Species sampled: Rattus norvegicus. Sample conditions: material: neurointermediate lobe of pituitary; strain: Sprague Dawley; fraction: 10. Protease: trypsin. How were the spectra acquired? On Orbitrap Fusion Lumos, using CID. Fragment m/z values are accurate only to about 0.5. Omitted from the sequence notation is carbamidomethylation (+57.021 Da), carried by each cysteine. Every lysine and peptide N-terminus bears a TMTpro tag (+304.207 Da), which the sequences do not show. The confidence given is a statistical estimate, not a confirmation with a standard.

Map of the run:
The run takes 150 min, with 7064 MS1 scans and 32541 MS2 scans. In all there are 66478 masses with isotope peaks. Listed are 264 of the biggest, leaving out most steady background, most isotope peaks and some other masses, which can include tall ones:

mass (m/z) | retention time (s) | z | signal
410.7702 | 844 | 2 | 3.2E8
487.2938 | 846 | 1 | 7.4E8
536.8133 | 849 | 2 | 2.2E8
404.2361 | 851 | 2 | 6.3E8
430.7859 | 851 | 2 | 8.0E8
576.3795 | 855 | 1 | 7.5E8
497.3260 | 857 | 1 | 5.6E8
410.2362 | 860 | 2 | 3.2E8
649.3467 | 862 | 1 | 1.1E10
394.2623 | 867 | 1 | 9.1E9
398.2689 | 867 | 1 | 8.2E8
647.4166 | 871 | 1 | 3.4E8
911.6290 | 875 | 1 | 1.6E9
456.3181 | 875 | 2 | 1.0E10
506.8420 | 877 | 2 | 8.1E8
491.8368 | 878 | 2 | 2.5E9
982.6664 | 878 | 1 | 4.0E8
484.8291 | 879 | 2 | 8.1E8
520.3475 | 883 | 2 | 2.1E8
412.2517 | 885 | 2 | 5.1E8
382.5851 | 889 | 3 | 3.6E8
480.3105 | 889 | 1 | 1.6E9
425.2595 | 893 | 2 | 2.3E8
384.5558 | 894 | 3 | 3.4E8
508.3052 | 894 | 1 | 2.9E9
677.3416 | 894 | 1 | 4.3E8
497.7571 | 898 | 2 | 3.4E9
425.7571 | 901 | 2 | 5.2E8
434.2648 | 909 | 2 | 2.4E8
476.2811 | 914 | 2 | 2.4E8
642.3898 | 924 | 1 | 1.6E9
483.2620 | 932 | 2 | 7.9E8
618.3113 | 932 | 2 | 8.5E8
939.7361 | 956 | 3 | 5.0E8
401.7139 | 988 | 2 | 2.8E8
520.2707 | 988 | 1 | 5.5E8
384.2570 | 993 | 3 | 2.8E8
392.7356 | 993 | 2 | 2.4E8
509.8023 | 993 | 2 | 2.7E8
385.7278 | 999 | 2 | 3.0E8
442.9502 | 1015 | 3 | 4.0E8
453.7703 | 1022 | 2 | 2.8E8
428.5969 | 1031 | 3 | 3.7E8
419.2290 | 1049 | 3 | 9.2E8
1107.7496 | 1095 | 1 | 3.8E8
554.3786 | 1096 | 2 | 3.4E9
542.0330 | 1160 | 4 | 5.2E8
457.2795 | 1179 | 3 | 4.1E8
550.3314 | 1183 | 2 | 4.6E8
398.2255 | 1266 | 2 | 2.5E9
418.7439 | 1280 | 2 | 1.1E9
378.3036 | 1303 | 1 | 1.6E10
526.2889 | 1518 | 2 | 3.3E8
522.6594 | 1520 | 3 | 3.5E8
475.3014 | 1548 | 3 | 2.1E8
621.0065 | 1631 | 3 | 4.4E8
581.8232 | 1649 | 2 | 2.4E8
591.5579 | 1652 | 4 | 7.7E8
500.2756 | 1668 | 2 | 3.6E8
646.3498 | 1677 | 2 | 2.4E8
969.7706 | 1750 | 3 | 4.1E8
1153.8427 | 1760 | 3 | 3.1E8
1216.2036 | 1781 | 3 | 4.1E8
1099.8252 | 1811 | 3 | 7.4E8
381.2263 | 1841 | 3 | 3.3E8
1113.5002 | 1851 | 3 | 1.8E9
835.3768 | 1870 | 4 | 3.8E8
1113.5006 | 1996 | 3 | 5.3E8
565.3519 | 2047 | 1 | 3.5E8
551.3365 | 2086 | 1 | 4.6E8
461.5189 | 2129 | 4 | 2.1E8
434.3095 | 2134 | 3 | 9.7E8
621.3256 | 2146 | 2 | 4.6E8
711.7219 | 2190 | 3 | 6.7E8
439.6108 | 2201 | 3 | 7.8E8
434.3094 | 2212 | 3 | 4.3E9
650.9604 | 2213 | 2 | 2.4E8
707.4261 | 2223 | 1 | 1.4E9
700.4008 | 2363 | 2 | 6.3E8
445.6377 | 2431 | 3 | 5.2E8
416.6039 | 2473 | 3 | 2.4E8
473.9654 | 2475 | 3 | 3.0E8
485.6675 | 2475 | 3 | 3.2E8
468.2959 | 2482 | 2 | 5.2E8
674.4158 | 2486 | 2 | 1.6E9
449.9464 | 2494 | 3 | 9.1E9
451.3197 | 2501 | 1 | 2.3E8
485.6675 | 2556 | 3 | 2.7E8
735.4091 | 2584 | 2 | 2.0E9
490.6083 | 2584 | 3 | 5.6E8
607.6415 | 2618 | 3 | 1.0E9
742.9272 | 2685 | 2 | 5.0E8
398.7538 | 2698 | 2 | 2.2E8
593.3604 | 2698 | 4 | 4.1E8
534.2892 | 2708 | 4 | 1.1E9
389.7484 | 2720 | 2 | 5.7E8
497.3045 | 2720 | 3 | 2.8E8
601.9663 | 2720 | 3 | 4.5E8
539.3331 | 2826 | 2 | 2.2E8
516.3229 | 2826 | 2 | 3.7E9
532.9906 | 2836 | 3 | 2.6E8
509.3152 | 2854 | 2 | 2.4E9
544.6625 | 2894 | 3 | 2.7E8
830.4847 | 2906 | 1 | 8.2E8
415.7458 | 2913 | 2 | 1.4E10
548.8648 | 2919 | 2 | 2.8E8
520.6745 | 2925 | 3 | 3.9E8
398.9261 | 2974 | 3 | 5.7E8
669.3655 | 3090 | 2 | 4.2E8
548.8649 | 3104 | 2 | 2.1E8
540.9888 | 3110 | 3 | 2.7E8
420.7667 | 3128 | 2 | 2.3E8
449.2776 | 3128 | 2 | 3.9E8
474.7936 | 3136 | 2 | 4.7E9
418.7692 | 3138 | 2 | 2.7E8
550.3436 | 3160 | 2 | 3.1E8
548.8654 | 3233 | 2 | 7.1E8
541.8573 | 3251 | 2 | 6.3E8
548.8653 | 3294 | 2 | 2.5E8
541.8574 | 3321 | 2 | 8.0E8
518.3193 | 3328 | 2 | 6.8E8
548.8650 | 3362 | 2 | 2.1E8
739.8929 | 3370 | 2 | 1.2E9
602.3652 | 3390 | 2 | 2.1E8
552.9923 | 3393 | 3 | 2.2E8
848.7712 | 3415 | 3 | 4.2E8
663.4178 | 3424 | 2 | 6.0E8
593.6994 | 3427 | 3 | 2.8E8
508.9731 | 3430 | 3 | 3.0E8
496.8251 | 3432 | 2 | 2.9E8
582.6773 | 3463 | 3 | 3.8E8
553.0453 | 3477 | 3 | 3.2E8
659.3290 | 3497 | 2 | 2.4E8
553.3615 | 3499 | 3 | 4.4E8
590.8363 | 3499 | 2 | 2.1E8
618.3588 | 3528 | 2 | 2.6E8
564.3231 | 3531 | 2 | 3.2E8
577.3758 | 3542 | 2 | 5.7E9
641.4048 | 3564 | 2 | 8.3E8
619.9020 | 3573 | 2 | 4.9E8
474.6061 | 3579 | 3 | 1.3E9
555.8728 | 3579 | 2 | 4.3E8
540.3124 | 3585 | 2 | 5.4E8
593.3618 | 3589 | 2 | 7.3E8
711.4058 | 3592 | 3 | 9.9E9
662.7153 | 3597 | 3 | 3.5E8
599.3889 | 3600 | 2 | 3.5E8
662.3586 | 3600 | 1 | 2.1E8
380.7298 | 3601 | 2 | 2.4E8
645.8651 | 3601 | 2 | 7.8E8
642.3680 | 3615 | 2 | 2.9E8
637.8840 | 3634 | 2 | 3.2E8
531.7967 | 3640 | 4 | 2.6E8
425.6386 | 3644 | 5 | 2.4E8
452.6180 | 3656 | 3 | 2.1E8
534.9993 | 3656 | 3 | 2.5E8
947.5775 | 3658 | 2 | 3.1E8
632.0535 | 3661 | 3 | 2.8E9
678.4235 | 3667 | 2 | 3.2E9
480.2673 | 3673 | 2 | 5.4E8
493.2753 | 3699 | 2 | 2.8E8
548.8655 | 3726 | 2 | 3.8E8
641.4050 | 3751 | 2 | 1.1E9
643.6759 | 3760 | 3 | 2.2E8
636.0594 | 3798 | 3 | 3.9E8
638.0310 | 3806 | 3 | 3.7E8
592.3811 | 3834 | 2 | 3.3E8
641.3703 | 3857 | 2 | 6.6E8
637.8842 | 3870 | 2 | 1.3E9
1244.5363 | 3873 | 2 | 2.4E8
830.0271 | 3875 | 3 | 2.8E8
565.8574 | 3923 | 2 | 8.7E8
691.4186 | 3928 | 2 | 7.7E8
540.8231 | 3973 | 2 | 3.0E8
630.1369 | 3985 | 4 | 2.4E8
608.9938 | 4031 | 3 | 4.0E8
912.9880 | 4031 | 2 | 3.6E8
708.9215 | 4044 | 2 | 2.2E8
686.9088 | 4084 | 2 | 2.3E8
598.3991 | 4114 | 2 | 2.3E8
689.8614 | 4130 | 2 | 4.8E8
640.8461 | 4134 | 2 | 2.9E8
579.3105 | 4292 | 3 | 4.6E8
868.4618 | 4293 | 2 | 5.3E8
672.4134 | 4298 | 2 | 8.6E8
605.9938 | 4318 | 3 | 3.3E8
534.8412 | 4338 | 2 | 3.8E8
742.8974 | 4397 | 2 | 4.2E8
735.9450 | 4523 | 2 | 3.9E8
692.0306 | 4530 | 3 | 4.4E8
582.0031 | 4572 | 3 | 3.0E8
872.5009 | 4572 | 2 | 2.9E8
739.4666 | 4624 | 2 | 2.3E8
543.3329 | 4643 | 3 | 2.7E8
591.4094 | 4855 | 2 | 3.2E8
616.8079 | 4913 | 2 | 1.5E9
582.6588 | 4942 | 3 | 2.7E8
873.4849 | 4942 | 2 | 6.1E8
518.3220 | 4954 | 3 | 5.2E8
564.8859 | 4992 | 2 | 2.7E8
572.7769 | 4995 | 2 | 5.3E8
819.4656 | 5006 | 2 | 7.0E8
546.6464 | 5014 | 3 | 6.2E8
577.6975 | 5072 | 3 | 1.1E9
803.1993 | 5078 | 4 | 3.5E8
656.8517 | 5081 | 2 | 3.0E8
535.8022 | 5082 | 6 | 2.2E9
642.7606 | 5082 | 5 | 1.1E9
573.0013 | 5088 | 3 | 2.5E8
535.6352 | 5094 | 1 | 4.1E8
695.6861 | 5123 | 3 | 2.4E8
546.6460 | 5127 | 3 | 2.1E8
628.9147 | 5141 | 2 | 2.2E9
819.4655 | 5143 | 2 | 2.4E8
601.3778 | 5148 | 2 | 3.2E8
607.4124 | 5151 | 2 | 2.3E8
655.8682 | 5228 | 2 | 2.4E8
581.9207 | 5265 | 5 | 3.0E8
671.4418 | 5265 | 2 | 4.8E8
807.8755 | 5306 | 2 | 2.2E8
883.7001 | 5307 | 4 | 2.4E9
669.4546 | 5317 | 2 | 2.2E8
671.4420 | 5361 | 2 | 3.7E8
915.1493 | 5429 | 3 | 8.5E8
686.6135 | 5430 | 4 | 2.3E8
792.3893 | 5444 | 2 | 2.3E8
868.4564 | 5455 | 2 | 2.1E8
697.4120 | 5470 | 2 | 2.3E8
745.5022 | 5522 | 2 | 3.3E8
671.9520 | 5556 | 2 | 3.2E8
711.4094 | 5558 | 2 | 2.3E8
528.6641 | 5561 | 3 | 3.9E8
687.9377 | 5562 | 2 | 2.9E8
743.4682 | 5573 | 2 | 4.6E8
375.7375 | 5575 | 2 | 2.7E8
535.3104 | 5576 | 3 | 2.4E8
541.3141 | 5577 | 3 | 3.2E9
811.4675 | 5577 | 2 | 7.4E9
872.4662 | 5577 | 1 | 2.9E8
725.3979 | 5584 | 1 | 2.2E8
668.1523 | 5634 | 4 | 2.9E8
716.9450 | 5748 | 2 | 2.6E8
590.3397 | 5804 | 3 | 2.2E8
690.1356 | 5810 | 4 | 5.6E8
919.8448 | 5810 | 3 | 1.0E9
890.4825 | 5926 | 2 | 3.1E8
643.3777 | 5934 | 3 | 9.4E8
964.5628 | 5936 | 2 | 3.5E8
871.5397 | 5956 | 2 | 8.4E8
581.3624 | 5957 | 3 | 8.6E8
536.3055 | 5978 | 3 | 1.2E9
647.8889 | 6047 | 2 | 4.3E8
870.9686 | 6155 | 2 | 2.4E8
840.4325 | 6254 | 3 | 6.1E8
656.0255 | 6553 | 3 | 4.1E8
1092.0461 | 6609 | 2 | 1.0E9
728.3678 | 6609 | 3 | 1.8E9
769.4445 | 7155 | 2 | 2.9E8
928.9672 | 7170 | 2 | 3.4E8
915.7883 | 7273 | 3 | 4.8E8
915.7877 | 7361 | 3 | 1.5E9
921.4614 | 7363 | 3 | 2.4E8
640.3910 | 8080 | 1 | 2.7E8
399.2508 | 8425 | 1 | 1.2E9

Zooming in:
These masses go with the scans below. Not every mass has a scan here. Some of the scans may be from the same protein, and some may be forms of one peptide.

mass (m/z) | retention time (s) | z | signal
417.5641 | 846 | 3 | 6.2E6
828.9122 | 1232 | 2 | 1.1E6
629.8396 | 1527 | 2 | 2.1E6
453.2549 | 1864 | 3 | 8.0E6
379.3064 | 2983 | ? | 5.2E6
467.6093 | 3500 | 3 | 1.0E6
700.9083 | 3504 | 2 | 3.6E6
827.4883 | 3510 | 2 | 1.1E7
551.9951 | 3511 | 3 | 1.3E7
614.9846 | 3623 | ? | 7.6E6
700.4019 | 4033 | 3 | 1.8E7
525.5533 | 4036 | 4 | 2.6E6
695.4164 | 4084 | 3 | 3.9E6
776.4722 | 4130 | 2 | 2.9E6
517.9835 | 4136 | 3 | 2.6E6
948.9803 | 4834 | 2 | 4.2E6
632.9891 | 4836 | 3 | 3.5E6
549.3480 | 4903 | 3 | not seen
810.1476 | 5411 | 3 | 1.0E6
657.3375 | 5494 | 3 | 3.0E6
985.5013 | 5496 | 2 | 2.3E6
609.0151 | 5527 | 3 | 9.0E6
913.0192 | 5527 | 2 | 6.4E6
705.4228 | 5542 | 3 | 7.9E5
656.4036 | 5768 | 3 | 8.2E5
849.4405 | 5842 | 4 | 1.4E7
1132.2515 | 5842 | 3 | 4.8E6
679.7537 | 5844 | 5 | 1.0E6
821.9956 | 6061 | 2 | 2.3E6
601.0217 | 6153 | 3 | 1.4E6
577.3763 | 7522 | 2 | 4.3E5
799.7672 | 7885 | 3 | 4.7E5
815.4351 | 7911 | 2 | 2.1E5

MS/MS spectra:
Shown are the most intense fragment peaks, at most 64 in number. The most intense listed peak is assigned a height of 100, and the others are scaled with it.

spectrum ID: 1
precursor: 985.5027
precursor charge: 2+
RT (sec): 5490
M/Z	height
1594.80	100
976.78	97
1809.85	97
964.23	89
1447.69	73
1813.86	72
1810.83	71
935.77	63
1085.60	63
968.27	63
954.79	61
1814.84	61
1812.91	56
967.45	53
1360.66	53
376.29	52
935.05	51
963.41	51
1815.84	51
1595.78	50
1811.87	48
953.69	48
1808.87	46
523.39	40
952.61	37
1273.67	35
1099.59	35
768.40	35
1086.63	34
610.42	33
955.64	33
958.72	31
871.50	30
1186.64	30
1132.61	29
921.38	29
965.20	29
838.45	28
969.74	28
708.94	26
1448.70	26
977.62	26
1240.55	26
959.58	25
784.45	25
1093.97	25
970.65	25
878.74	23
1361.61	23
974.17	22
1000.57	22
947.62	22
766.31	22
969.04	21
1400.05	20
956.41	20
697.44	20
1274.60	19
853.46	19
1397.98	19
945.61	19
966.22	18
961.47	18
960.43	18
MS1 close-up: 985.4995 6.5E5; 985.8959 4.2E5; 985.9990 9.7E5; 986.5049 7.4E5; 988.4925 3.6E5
Peptide call: AFSSSSFNSNTFLTR
Reliability: high
Source protein: Ran GTPase-activating protein 1 (Rangap1, A0A0G2K5R3)
Matched peaks:
* 376.29 = b1+
* 523.39 = b2+
* 610.42 = b3+
* 697.44 = b4+
* 766.31 = b5-H2O+
* 784.45 = b5+
* 838.45 = y7+
* 853.46 = b6-H2O+
* 871.50 = b6+
* 952.61 = y8+
* 976.78 = precursor-H2O++
* 1000.57 = b7-H2O+
* 1099.59 = y9+
* 1132.61 = b8+
* 1186.64 = y10+
* 1273.67 = y11+
* 1274.60 = y11+ iso1
* 1360.66 = y12+
* 1361.61 = y12+ iso1
* 1447.69 = y13+
* 1448.70 = y13+ iso1
* 1594.80 = y14+
* 1595.78 = y14+ iso1

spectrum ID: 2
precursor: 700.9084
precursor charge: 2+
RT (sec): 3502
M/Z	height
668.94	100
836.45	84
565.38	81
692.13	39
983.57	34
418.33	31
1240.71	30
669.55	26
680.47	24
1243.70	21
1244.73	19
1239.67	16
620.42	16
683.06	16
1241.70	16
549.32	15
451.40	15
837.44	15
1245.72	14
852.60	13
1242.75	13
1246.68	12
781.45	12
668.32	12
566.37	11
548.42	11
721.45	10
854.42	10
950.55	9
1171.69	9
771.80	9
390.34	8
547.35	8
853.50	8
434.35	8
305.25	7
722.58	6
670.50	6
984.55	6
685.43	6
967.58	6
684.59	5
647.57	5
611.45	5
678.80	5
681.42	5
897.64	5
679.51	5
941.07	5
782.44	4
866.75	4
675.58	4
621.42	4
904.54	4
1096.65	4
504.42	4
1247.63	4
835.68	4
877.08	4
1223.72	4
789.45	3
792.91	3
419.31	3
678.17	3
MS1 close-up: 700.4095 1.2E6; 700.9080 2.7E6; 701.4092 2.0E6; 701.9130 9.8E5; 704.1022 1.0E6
Peptide call: IMATN(deam)NK
Reliability: high
Source protein: Thioredoxin reductase 1, cytoplasmic (Txnrd1, O89049)
Matched peaks:
* 390.34 = a1+
* 418.33 = b1+
* 419.31 = b1+ iso1
* 434.35 = y1-NH3+
* 451.40 = y1+
* 547.35 = y2-H2O+
* 548.42 = y2-NH3+
* 549.32 = b2+
* 565.38 = y2+
* 566.37 = y2+ iso1
* 620.42 = b3+
* 621.42 = b3+ iso1
* 680.47 = y3+
* 681.42 = y3+ iso1
* 692.13 = precursor-H2O++
* 721.45 = b4+
* 781.45 = y4+
* 782.44 = y4+ iso1
* 836.45 = b5+
* 837.44 = b5+ iso1
* 852.60 = y5+
* 853.50 = y5+ iso1
* 950.55 = b6+
* 983.57 = y6+
* 984.55 = y6+ iso1

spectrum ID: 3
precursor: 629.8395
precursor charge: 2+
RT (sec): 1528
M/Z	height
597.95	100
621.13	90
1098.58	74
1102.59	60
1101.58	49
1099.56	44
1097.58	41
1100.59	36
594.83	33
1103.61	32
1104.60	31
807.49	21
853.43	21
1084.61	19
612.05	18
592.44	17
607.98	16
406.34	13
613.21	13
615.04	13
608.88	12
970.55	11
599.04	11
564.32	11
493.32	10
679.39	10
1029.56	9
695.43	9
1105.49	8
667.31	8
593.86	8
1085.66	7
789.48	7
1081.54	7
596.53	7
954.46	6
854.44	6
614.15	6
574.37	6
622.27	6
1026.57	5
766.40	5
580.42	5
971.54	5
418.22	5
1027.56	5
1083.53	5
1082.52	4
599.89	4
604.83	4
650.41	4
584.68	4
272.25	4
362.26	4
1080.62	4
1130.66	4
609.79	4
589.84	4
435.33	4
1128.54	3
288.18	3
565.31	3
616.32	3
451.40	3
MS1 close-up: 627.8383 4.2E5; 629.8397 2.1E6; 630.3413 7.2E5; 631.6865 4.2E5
Peptide call: TSVSQYNR
Reliability: high
Source protein: Dedicator of cytokinesis 11 (Dock11, A0A0G2JV16)
Matched peaks:
* 272.25 = y2-NH3+
* 406.34 = b1+
* 435.33 = y3-NH3+
* 493.32 = b2+
* 564.32 = a3+
* 574.37 = b3-H2O+
* 580.42 = y4+
* 592.44 = b3+
* 621.13 = precursor-H2O++
* 650.41 = y5-NH3+
* 667.31 = y5+
* 679.39 = b4+
* 766.40 = y6+
* 789.48 = b5-H2O+
* 807.49 = b5+
* 853.43 = y7+
* 854.44 = y7+ iso1
* 970.55 = b6+
* 971.54 = b6+ iso1
* 1084.61 = b7+
* 1085.66 = b7+ iso1

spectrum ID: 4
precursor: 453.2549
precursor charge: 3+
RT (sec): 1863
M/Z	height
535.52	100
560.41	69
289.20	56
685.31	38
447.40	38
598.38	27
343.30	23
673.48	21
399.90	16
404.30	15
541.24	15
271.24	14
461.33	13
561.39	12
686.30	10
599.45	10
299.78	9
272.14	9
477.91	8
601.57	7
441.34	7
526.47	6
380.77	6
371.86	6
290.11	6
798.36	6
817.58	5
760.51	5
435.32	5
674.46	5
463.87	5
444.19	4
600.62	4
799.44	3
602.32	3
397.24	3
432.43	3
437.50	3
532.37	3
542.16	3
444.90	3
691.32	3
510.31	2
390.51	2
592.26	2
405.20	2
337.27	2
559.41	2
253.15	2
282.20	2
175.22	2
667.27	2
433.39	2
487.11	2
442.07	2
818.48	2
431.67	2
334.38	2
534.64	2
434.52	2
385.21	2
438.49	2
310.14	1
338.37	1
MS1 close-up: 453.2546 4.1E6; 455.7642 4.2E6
Peptide call: VGVLSGHDNR
Reliability: high
Source protein: Guanine nucleotide-binding protein G(I)/G(S)/G(T) subunit beta-3 (Gnb3, P52287)
Matched peaks:
* 175.22 = y1+
* 271.24 = y4++ or y2-H2O+
* 289.20 = y2+
* 299.78 = y5++
* 343.30 = y6++
* 380.77 = b5++
* 399.90 = y7++
* 404.30 = b1+ or y3+
* 447.40 = precursor-H2O+++
* 461.33 = b2+
* 532.37 = a3+
* 535.52 = b8++
* 541.24 = y4+
* 542.16 = y4+ iso1
* 560.41 = b3+
* 561.39 = b3+ iso1
* 598.38 = y5+
* 599.45 = y5+ iso1
* 673.48 = b4+
* 674.46 = b4+ iso1
* 685.31 = y6+
* 686.30 = y6+ iso1
* 760.51 = b5+
* 798.36 = y7+
* 799.44 = y7+ iso1
* 817.58 = b6+
* 818.48 = b6+ iso1

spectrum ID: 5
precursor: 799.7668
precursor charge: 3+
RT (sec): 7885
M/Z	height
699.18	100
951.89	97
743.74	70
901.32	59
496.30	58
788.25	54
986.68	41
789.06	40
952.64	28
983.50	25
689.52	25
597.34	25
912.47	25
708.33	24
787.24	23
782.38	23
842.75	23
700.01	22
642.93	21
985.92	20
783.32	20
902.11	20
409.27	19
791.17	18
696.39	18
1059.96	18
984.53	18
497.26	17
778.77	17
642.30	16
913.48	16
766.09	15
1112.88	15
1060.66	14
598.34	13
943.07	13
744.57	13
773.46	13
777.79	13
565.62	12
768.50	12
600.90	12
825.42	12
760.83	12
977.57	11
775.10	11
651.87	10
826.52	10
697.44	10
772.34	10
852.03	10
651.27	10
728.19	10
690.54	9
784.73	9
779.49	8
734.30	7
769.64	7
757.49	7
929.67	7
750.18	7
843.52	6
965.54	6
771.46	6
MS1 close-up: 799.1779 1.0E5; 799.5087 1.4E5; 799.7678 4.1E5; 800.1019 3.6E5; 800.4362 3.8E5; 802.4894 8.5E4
Peptide call: VSVVPDEVATIASEVTSFSR
Reliability: fairly high
Source protein: FAD synthase (rCG_62600, A6J6F7)
Matched peaks:
* 409.27 = y3+
* 496.30 = y4+
* 497.26 = y4+ iso1
* 597.34 = y5+
* 689.52 = b4+
* 690.54 = b4+ iso1
* 696.39 = y6+
* 697.44 = y6+ iso1
* 699.18 = b11-H2O++
* 743.74 = b12++
* 768.50 = b5-H2O+
* 769.64 = b5-H2O+ iso1
* 787.24 = b13++
* 825.42 = y7+
* 901.32 = b15++
* 912.47 = y8+
* 913.48 = y8+ iso1
* 951.89 = b16++
* 965.54 = y9-H2O+
* 983.50 = y9+
* 984.53 = y9+ iso1

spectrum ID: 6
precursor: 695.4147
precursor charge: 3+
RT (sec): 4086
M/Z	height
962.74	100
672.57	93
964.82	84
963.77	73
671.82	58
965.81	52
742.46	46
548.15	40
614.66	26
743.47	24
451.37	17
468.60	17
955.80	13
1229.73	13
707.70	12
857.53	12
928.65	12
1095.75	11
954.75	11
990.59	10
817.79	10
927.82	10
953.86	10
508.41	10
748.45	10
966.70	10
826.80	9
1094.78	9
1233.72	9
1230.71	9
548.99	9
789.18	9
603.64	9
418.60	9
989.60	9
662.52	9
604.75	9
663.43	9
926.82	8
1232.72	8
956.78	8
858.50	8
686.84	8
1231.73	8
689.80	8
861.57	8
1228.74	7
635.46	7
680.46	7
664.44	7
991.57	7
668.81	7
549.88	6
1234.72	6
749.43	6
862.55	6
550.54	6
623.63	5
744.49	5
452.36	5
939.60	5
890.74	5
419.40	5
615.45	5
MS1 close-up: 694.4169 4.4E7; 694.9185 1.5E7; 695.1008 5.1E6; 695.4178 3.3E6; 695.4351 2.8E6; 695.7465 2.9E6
Peptide call: KVVYEN(deam)AYGK
Reliability: fairly high
Source protein: Thioredoxin reductase 1, cytoplasmic (Txnrd1, O89049)
Matched peaks:
* 451.37 = y1+
* 452.36 = y1+ iso1
* 468.60 = b3++
* 508.41 = y2+
* 614.66 = b5++
* 671.82 = b6++
* 707.70 = b7++
* 742.46 = y4+
* 743.47 = y4+ iso1
* 789.18 = b8++
* 817.79 = b9++
* 857.53 = y5+
* 858.50 = y5+ iso1

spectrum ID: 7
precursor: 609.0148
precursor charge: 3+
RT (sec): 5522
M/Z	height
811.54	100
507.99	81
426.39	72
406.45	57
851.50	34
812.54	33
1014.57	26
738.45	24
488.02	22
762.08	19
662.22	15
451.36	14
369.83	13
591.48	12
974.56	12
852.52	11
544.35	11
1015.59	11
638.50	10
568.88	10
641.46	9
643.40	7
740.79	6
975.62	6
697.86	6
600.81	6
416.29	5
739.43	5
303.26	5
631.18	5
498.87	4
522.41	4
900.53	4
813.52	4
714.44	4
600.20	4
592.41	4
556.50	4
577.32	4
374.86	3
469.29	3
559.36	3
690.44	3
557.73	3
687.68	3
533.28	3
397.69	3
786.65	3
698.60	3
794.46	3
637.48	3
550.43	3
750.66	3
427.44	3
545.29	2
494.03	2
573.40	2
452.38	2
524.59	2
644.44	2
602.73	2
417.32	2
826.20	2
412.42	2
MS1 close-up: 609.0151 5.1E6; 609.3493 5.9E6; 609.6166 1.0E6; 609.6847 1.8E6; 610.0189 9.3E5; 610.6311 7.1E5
Peptide call: SAQFLYPAVQLQR
Reliability: high
Source protein: Alpha-mannosidase 2C1 (Man2c1, P21139)
Matched peaks:
* 303.26 = y2+
* 369.83 = b4++
* 406.45 = y7++
* 416.29 = y3+
* 426.39 = b5++
* 488.02 = y8++
* 507.99 = b6++
* 544.35 = y4+
* 545.29 = y4+ iso1
* 573.40 = b3-H2O+
* 591.48 = b3+
* 592.41 = b3+ iso1
* 641.46 = b9++
* 643.40 = y5+
* 644.44 = y5+ iso1
* 714.44 = y6+
* 738.45 = b4+
* 739.43 = b4+ iso1
* 762.08 = b11++
* 811.54 = y7+
* 812.54 = y7+ iso1
* 851.50 = b5+
* 852.52 = b5+ iso1
* 974.56 = y8+
* 975.62 = y8+ iso1
* 1014.57 = b6+
* 1015.59 = b6+ iso1

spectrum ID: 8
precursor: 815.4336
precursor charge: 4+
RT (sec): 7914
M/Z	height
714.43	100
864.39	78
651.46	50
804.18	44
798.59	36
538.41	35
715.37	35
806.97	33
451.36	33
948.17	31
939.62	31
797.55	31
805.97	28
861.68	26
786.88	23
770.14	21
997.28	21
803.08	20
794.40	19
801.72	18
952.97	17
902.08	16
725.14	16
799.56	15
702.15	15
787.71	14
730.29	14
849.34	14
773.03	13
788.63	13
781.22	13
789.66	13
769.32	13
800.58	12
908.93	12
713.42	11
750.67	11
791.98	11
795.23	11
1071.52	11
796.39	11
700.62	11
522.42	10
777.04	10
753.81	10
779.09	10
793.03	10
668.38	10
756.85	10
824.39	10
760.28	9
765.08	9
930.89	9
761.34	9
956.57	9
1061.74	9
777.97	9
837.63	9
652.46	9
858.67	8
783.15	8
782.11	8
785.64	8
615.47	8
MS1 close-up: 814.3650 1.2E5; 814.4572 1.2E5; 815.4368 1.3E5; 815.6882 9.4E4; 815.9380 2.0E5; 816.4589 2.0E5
Peptide call: FYVPPTQEDGVDPVEAFAQNVLSK
Reliability: fairly high
Source protein: FACT complex subunit SSRP1 (Ssrp1, Q04931)
Matched peaks:
* 451.36 = y1+
* 538.41 = y2+
* 651.46 = y3+
* 652.46 = y3+ iso1
* 714.43 = b3+
* 715.37 = b3+ iso1
* 804.18 = y12++
* 861.68 = y13++
* 864.39 = y5+
* 939.62 = y15++
* 997.28 = y16++
* 1061.74 = y17++

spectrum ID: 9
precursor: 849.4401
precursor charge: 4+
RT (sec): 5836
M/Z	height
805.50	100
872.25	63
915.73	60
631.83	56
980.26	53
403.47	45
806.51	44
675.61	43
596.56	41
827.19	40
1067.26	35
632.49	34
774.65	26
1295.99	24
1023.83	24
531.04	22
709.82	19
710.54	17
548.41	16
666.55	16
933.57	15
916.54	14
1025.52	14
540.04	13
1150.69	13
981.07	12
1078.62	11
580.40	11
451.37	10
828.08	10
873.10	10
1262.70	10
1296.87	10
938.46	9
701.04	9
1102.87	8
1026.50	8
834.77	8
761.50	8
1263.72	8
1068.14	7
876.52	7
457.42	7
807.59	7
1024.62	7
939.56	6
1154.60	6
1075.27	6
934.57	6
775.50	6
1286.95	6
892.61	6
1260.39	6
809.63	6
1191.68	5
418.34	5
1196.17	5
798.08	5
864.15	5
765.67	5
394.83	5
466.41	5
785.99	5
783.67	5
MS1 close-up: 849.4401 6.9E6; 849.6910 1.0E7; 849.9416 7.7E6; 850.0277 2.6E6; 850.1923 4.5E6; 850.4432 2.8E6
Peptide call: IDVESTELASSESPQAAELEAGAPQEK
Reliability: high
Source protein: Amphiphysin (Amph, O08838)
Matched peaks:
* 403.47 = y4++
* 418.34 = b1+
* 451.37 = y1+
* 540.04 = b7++
* 580.40 = y2+
* 596.56 = b8++
* 632.49 = b3+
* 675.61 = b10++
* 761.50 = b4+
* 805.50 = y4+
* 806.51 = y4+ iso1
* 827.19 = b13++
* 872.25 = y14++
* 876.52 = y5+
* 915.73 = y15++
* 933.57 = y6+
* 934.57 = y6+ iso1
* 980.26 = y16++
* 1023.83 = y17++
* 1067.26 = y18++
* 1075.27 = b18++
* 1078.62 = b7+
* 1102.87 = y19++
* 1191.68 = b8+
* 1196.17 = b20++
* 1260.39 = b22++
* 1262.70 = b9+
* 1263.72 = b9+ iso1
* 1295.99 = b23++

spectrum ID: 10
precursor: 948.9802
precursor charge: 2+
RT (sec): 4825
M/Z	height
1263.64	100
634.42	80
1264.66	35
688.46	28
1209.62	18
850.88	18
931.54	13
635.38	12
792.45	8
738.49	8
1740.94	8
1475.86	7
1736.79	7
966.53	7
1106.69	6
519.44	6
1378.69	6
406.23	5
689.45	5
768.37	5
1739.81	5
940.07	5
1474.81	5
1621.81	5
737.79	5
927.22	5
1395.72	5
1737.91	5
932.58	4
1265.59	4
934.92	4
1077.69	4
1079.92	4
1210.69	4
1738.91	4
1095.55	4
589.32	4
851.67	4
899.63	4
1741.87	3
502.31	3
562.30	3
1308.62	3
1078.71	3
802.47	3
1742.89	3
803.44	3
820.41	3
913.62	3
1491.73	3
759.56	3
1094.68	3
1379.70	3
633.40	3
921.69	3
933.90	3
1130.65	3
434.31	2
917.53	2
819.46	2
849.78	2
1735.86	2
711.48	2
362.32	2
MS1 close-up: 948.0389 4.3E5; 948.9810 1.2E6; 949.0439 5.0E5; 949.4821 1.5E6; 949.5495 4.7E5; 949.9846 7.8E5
Peptide call: TLDPAEYDVSPETR
Reliability: high
Source protein: NADH dehydrogenase [ubiquinone] 1 beta subcomplex subunit 4 (Ndufb4, A0A8I5ZPY8)
Matched peaks:
* 406.23 = b1+
* 502.31 = y4+
* 519.44 = b2+
* 589.32 = y5+
* 634.42 = b3+
* 635.38 = b3+ iso1
* 688.46 = y6+
* 689.45 = y6+ iso1
* 802.47 = b5+
* 913.62 = b6-H2O+
* 931.54 = b6+
* 932.58 = b6+ iso1
* 940.07 = precursor-H2O++
* 966.53 = y8+
* 1094.68 = b7+
* 1095.55 = y9+
* 1209.62 = b8+
* 1210.69 = b8+ iso1
* 1263.64 = y11+
* 1264.66 = y11+ iso1
* 1308.62 = b9+
* 1378.69 = y12+
* 1379.70 = y12+ iso1
* 1395.72 = b10+
* 1491.73 = y13+
* 1621.81 = b12+

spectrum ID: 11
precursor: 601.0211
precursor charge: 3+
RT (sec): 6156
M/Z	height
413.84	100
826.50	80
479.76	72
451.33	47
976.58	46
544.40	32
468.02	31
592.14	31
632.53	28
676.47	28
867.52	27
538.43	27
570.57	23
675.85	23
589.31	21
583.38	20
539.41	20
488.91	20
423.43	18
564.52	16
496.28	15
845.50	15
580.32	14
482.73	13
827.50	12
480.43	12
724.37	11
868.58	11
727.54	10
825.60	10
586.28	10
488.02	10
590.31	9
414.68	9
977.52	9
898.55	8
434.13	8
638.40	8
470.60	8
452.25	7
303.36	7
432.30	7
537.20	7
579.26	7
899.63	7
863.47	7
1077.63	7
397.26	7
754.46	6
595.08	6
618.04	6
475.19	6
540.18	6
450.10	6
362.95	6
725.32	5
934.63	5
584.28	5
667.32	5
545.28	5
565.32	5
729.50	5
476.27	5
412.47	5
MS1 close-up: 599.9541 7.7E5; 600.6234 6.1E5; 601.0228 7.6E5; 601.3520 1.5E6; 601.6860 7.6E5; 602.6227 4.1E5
Peptide call: SSQFLPLWSK
Reliability: high
Source protein: Kelch-like ECH-associated protein 1 (Keap1, P57790)
Matched peaks:
* 362.95 = y3++
* 451.33 = y1+
* 452.25 = y1+ iso1
* 468.02 = y5++
* 482.73 = b6++
* 538.43 = y2+
* 632.53 = b8++
* 675.85 = b9++
* 724.37 = y3+
* 725.32 = y3+ iso1
* 754.46 = b4+
* 867.52 = b5+
* 868.58 = b5+ iso1
* 934.63 = y5+
* 1077.63 = b7+

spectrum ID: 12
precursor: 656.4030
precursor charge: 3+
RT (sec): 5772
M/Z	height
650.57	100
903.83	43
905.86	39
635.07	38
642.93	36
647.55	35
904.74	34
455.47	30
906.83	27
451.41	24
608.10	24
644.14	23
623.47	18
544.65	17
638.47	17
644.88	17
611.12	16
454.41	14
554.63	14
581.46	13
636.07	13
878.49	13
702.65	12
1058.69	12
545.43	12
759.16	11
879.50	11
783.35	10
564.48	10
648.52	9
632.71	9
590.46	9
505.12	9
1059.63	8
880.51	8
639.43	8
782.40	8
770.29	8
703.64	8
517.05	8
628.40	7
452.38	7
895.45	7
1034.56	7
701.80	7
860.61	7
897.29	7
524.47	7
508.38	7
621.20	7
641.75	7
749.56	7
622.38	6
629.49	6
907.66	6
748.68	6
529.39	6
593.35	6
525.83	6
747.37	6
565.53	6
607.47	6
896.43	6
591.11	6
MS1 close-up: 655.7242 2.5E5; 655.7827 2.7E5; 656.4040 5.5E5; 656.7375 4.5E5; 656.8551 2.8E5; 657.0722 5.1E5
Peptide call: no confident match

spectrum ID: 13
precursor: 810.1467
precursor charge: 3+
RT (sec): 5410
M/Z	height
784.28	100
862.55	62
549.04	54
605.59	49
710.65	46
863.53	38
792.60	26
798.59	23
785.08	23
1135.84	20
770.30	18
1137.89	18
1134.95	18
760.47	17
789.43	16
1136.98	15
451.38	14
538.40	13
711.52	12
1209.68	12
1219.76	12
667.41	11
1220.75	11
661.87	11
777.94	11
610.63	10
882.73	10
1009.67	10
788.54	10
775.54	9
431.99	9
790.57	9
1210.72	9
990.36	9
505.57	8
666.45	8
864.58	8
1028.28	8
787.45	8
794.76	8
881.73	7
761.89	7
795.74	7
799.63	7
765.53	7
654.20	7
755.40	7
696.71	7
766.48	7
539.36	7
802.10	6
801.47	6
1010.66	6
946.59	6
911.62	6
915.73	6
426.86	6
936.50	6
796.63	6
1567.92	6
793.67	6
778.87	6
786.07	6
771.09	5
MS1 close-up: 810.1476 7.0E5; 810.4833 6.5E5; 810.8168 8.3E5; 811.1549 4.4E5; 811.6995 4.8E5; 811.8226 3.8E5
Peptide call: KDEDIPLFPVQSK
Reliability: high
Source protein: ATP-dependent RNA helicase (Ddx24, A0A8I6AFW4)
Matched peaks:
* 426.86 = b2++
* 431.99 = y5++
* 451.38 = y1+
* 505.57 = y6++
* 538.40 = y2+
* 549.04 = b4++
* 605.59 = b5++
* 610.63 = y8++
* 654.20 = b6++
* 666.45 = y3+
* 667.41 = y9++
* 710.65 = b7++
* 765.53 = y4+
* 784.28 = b8++
* 789.43 = y11++
* 862.55 = y5+
* 863.53 = y5+ iso1
* 1009.67 = y6+
* 1010.66 = y6+ iso1
* 1209.68 = b5+
* 1210.72 = b5+ iso1
* 1219.76 = y8+
* 1220.75 = y8+ iso1

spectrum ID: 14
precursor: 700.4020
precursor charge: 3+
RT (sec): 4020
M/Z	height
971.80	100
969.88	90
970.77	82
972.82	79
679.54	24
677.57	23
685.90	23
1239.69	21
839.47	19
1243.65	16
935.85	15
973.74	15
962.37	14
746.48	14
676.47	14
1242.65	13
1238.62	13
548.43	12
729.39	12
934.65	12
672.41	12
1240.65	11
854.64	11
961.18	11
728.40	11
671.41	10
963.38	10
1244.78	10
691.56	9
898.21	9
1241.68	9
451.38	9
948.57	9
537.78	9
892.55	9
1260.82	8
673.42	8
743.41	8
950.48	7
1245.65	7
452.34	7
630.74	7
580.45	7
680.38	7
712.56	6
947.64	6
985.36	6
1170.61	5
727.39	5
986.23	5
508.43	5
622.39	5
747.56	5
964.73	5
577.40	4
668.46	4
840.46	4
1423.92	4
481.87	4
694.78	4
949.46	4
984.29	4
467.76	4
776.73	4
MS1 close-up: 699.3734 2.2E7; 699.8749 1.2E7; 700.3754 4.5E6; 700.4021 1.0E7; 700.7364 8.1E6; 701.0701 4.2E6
Peptide call: SANVYPNFRPTPK
Reliability: high
Source protein: NADH dehydrogenase [ubiquinone] 1 beta subcomplex subunit 4 (Ndufb4, A0A8I5ZPY8)
Matched peaks:
* 451.38 = y1+
* 508.43 = y10+++
* 548.43 = y2+
* 577.40 = b3+
* 668.46 = b9-H2O++
* 676.47 = b4+
* 677.57 = b9++
* 712.56 = y9++
* 728.40 = y4-H2O+
* 729.39 = y4-NH3+
* 746.48 = y4+
* 747.56 = y4+ iso1
* 776.73 = b11++
* 839.47 = b5+
* 840.46 = b5+ iso1
* 854.64 = y12++
* 1260.82 = y8+
* 1423.92 = y9+

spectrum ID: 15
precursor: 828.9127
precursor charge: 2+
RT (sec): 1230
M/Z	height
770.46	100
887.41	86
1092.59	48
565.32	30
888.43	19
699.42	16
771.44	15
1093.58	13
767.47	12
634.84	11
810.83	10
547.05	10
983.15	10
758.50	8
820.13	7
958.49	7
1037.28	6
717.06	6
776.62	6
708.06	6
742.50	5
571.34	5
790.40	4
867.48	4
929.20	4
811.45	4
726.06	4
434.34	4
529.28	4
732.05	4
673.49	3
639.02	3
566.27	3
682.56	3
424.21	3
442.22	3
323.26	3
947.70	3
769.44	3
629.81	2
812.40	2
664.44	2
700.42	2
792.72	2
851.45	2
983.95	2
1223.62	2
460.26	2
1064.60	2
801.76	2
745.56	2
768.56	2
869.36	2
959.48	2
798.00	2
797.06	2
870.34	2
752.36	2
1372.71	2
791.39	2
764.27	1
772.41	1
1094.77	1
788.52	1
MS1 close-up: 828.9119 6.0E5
Peptide call: EHQAPPQPSSSTS
Reliability: high
Source protein: ATP-dependent RNA helicase (Ddx24, A0A8I6AFW4)
Matched peaks:
* 434.34 = b1+
* 547.05 = b7++
* 565.32 = y6+
* 566.27 = y6+ iso1
* 571.34 = b2+
* 699.42 = b3+
* 700.42 = b3+ iso1
* 742.50 = a4+
* 767.47 = b12-H2O++
* 770.46 = b4+
* 771.44 = b4+ iso1
* 790.40 = y8+
* 791.39 = y8+ iso1
* 820.13 = precursor-H2O++
* 867.48 = b5+
* 887.41 = y9+
* 888.43 = y9+ iso1
* 958.49 = y10+
* 959.48 = y10+ iso1
* 1092.59 = b7+
* 1093.58 = b7+ iso1

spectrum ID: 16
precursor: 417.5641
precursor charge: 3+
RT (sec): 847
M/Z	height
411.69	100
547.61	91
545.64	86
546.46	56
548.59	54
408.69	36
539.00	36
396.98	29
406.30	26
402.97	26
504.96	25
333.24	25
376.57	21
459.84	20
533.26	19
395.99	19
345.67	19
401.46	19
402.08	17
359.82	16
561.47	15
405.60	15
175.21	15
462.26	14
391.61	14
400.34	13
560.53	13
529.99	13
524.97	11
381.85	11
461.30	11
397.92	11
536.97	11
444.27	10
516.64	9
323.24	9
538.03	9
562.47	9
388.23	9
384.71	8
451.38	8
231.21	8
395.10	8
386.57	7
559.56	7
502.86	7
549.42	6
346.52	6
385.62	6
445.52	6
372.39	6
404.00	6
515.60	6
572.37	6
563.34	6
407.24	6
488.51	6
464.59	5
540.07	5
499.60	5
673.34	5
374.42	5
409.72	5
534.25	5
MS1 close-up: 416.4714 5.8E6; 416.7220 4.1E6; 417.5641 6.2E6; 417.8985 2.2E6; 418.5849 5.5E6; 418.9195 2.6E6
Peptide call: RQEAEGTR
Reliability: high
Source protein: Amphiphysin (Amph, O08838)
Matched peaks:
* 175.21 = y1+
* 333.24 = y3+
* 359.82 = b3++
* 411.69 = precursor-H2O+++
* 459.84 = b5++
* 461.30 = b1+
* 462.26 = y4+
* 488.51 = b6++
* 533.26 = y5+
* 534.25 = y5+ iso1
* 539.00 = b7++
* 561.47 = a2+
* 572.37 = b2-NH3+

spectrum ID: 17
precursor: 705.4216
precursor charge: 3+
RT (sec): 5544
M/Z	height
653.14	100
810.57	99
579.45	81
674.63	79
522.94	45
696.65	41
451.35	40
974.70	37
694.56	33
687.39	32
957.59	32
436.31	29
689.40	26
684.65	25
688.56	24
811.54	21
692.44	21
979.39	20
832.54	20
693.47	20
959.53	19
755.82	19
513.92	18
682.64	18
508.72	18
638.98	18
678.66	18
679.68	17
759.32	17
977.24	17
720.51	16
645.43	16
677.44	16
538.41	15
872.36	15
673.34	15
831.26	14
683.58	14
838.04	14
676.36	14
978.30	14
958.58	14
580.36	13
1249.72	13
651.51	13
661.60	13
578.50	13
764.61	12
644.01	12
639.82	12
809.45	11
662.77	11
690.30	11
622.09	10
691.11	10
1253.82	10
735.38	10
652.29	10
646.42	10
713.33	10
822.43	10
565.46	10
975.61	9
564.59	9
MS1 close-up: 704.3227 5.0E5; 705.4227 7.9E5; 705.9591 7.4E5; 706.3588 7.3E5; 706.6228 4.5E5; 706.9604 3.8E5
Peptide call: TVLTTSHLFPYVK
Reliability: fairly high
Source protein: Dedicator of cytokinesis 10 (Dock10, A0ABK0KZN9)
Matched peaks:
* 451.35 = y1+
* 522.94 = b7++
* 579.45 = b8++
* 653.14 = b9++
* 713.33 = y3+
* 810.57 = y4+
* 811.54 = y4+ iso1
* 832.54 = b12++
* 957.59 = y5+
* 958.58 = y5+ iso1

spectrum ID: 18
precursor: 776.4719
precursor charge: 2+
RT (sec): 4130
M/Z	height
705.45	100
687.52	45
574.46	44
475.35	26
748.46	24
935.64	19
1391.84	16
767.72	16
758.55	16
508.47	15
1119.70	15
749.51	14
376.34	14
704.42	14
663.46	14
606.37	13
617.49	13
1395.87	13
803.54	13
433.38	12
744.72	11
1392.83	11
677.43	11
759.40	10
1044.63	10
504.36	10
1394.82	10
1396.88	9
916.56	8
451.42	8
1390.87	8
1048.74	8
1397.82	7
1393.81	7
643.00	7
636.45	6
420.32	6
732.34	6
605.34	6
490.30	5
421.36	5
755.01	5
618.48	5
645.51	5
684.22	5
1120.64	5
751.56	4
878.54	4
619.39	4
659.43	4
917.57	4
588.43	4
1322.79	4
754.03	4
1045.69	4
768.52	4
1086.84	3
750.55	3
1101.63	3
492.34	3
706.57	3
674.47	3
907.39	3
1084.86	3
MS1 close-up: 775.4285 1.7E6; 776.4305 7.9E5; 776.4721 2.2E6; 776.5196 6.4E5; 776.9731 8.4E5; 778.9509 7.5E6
Peptide call: QALGELQGK
Reliability: high
Source protein: FAD synthase (rCG_62600, A6J6F7)
Matched peaks:
* 433.38 = b1+
* 451.42 = y1+
* 504.36 = b2+
* 508.47 = y2+
* 617.49 = b3+
* 636.45 = y3+
* 674.47 = b4+
* 749.51 = y4+
* 750.55 = y4+ iso1
* 767.72 = precursor-H2O++
* 803.54 = b5+
* 878.54 = y5+
* 916.56 = b6+
* 935.64 = y6+
* 1044.63 = b7+
* 1045.69 = b7+ iso1
* 1048.74 = y7+
* 1101.63 = b8+
* 1119.70 = y8+
* 1120.64 = y8+ iso1

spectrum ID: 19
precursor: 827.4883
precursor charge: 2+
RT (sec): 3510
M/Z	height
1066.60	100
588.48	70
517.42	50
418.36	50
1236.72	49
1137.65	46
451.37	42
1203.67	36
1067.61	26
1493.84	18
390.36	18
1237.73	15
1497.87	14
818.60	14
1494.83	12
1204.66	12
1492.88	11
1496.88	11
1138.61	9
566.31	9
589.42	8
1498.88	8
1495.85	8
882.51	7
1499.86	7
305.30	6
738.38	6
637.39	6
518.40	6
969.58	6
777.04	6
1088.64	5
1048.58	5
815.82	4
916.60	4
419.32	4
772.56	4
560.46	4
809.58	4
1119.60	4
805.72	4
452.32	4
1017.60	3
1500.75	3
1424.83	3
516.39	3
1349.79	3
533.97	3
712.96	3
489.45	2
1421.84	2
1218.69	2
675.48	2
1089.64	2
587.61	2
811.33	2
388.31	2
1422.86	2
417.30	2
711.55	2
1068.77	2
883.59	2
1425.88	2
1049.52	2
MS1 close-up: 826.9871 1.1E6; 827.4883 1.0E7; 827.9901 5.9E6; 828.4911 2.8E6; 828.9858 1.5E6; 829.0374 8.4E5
Peptide call: IVAPSGSTADK
Reliability: high
Source protein: Bifunctional purine biosynthesis protein ATIC (Atic, O35567)
Matched peaks:
* 390.36 = a1+
* 418.36 = b1+
* 419.32 = b1+ iso1
* 451.37 = y1+
* 452.32 = y1+ iso1
* 489.45 = a2+
* 517.42 = b2+
* 518.40 = b2+ iso1
* 533.97 = y8++
* 560.46 = a3+
* 566.31 = y2+
* 588.48 = b3+
* 589.42 = b3+ iso1
* 637.39 = y3+
* 738.38 = y4+
* 772.56 = b5+
* 818.60 = precursor-H2O++
* 882.51 = y6+
* 883.59 = y6+ iso1
* 916.60 = b7+
* 969.58 = y7+
* 1017.60 = b8+
* 1048.58 = y8-H2O+
* 1066.60 = y8+
* 1067.61 = y8+ iso1
* 1088.64 = b9+
* 1089.64 = b9+ iso1
* 1119.60 = y9-H2O+
* 1137.65 = y9+
* 1138.61 = y9+ iso1
* 1203.67 = b10+
* 1204.66 = b10+ iso1
* 1218.69 = y10-H2O+
* 1236.72 = y10+
* 1237.73 = y10+ iso1

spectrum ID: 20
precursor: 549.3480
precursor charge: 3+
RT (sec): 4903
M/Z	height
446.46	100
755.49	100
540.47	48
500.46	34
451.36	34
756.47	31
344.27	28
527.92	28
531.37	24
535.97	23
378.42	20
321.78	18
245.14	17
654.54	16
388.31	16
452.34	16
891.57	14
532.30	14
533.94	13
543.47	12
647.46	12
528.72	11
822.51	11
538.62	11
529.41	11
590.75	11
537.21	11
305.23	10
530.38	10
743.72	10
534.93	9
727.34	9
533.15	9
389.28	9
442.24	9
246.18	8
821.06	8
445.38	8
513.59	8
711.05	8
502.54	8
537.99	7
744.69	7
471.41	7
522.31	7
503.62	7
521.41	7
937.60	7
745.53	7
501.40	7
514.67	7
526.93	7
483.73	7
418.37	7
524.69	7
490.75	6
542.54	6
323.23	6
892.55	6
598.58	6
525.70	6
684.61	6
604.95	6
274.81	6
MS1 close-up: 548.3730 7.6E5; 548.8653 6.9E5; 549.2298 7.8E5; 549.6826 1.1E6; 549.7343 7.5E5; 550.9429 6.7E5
Peptide call: SHLIPFVPK
Reliability: fairly high
Source protein: Soluble scavenger receptor cysteine-rich domain-containing protein SSC5D (Hhipl1, D4A9N1)
Matched peaks:
* 274.81 = y2++
* 321.78 = b3++
* 378.42 = b4++
* 446.46 = y5++
* 451.36 = y1+
* 500.46 = b6++
* 529.41 = b2+
* 531.37 = y2-NH3+
* 543.47 = precursor-H2O+++
* 598.58 = b8++
* 647.46 = y3+
* 755.49 = b4+
* 756.47 = b4+ iso1
* 891.57 = y5+
* 892.55 = y5+ iso1

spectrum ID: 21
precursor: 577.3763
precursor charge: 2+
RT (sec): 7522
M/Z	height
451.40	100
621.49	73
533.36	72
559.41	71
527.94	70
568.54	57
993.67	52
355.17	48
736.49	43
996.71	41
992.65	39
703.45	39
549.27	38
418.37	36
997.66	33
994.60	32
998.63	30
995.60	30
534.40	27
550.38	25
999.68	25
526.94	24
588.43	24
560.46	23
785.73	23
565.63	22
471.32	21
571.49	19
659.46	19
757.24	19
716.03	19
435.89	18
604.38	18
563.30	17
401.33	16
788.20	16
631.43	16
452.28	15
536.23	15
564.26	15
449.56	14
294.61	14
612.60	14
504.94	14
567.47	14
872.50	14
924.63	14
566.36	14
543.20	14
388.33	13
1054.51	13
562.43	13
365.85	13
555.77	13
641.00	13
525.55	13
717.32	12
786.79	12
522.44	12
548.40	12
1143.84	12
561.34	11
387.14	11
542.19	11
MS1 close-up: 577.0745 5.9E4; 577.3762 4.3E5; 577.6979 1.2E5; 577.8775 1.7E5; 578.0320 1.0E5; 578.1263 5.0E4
Peptide call: unidentified

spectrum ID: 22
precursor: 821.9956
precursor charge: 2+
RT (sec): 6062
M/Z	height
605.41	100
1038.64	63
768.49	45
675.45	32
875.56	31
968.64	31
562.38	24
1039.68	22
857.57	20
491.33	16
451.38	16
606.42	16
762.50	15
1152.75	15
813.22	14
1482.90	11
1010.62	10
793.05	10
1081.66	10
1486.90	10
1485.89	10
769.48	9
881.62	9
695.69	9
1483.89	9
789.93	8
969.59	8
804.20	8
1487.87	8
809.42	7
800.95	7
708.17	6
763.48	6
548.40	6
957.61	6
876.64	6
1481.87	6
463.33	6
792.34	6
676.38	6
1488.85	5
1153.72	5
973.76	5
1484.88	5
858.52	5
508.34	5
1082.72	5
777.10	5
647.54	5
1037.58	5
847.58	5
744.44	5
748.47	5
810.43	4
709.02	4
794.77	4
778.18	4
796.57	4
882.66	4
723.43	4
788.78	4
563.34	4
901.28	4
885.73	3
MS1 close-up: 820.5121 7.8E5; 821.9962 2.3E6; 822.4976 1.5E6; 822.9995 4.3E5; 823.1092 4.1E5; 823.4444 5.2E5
Peptide call: WAISLYPGK
Reliability: high
Source protein: Protein O-linked-mannose beta-1,4-N-acetylglucosaminyltransferase 2 (Pomgnt2, Q5NDF0)
Matched peaks:
* 451.38 = y1+
* 463.33 = a1+
* 491.33 = b1+
* 508.34 = y2+
* 562.38 = b2+
* 563.34 = b2+ iso1
* 605.41 = y3+
* 606.42 = y3+ iso1
* 647.54 = a3+
* 675.45 = b3+
* 676.38 = b3+ iso1
* 744.44 = b4-H2O+
* 762.50 = b4+
* 763.48 = b4+ iso1
* 768.49 = y4+
* 769.48 = y4+ iso1
* 813.22 = precursor-H2O++
* 847.58 = a5+
* 857.57 = b5-H2O+
* 858.52 = b5-H2O+ iso1
* 875.56 = b5+
* 876.64 = b5+ iso1
* 881.62 = y5+
* 882.66 = y5+ iso1
* 968.64 = y6+
* 969.59 = y6+ iso1
* 1010.62 = a6+
* 1038.64 = b6+
* 1039.68 = b6+ iso1
* 1081.66 = y7+
* 1082.72 = y7+ iso1
* 1152.75 = y8+
* 1153.72 = y8+ iso1

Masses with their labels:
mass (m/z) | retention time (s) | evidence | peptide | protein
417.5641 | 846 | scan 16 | RQEAEGTR | Amph
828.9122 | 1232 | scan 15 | EHQAPPQPSSSTS | Ddx24
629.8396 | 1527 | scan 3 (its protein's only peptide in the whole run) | TSVSQYNR | Dock11 (rests on one peptide)
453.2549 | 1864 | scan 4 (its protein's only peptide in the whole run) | VGVLSGHDNR | Gnb3 (rests on one peptide)
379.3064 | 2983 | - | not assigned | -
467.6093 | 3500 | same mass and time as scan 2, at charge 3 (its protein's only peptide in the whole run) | IMATN(deam)NK | Txnrd1 (rests on one peptide)
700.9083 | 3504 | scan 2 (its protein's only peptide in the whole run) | IMATN(deam)NK | Txnrd1 (rests on one peptide)
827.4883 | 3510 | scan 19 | IVAPSGSTADK | Atic
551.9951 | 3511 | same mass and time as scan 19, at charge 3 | IVAPSGSTADK | Atic
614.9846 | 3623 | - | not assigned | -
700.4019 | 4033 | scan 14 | SANVYPNFRPTPK | Ndufb4
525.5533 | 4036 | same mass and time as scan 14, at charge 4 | SANVYPNFRPTPK | Ndufb4
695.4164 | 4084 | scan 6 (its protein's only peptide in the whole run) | KVVYEN(deam)AYGK | Txnrd1 (rests on one peptide)
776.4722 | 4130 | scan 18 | QALGELQGK | FAD synthase (A6J6F7)
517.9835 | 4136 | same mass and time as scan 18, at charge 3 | QALGELQGK | FAD synthase (A6J6F7)
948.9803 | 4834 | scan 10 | TLDPAEYDVSPETR | Ndufb4
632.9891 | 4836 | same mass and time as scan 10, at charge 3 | TLDPAEYDVSPETR | Ndufb4
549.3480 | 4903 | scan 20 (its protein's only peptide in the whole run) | SHLIPFVPK | Hhipl1 (rests on one peptide)
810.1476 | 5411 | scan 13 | KDEDIPLFPVQSK | Ddx24
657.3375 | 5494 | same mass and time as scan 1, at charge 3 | AFSSSSFNSNTFLTR | Rangap1
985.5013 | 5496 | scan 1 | AFSSSSFNSNTFLTR | Rangap1
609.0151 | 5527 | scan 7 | SAQFLYPAVQLQR | Man2c1
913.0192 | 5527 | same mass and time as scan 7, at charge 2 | SAQFLYPAVQLQR | Man2c1
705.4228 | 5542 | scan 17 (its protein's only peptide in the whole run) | TVLTTSHLFPYVK | Dock10 (rests on one peptide)
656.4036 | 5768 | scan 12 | not assigned | -
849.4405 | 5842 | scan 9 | IDVESTELASSESPQAAELEAGAPQEK | Amph
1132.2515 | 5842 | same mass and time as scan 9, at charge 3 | IDVESTELASSESPQAAELEAGAPQEK | Amph
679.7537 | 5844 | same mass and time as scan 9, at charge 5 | IDVESTELASSESPQAAELEAGAPQEK | Amph
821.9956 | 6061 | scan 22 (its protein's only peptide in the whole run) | WAISLYPGK | Pomgnt2 (rests on one peptide)
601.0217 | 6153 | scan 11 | SSQFLPLWSK | Keap1
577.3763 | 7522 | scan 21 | not assigned | -
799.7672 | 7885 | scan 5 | VSVVPDEVATIASEVTSFSR | FAD synthase (A6J6F7)
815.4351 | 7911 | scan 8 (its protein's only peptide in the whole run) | FYVPPTQEDGVDPVEAFAQNVLSK | Ssrp1 (rests on one peptide)

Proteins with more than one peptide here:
- Scans 2 and 6: 2 peptides of Thioredoxin reductase 1, cytoplasmic (Txnrd1, O89049). These scans cover residues 124-133 and 140-146 of its 499 residues.
- Scans 5 and 18: 2 peptides of FAD synthase (rCG_62600, A6J6F7). These scans cover residues 52-71 and 372-380 of its 552 residues.
- Scans 9 and 16: 2 peptides of Amphiphysin (Amph, O08838). These scans cover residues 48-55 and 502-528 of its 683 residues.
- Scans 10 and 14: 2 peptides of NADH dehydrogenase [ubiquinone] 1 beta subcomplex subunit 4 (Ndufb4, A0A8I5ZPY8). These scans cover residues 17-30 and 73-85 of its 163 residues.
- Scans 13 and 15: 2 peptides of ATP-dependent RNA helicase (Ddx24, A0A8I6AFW4). These scans cover residues 731-743 and 868-880 of its 880 residues.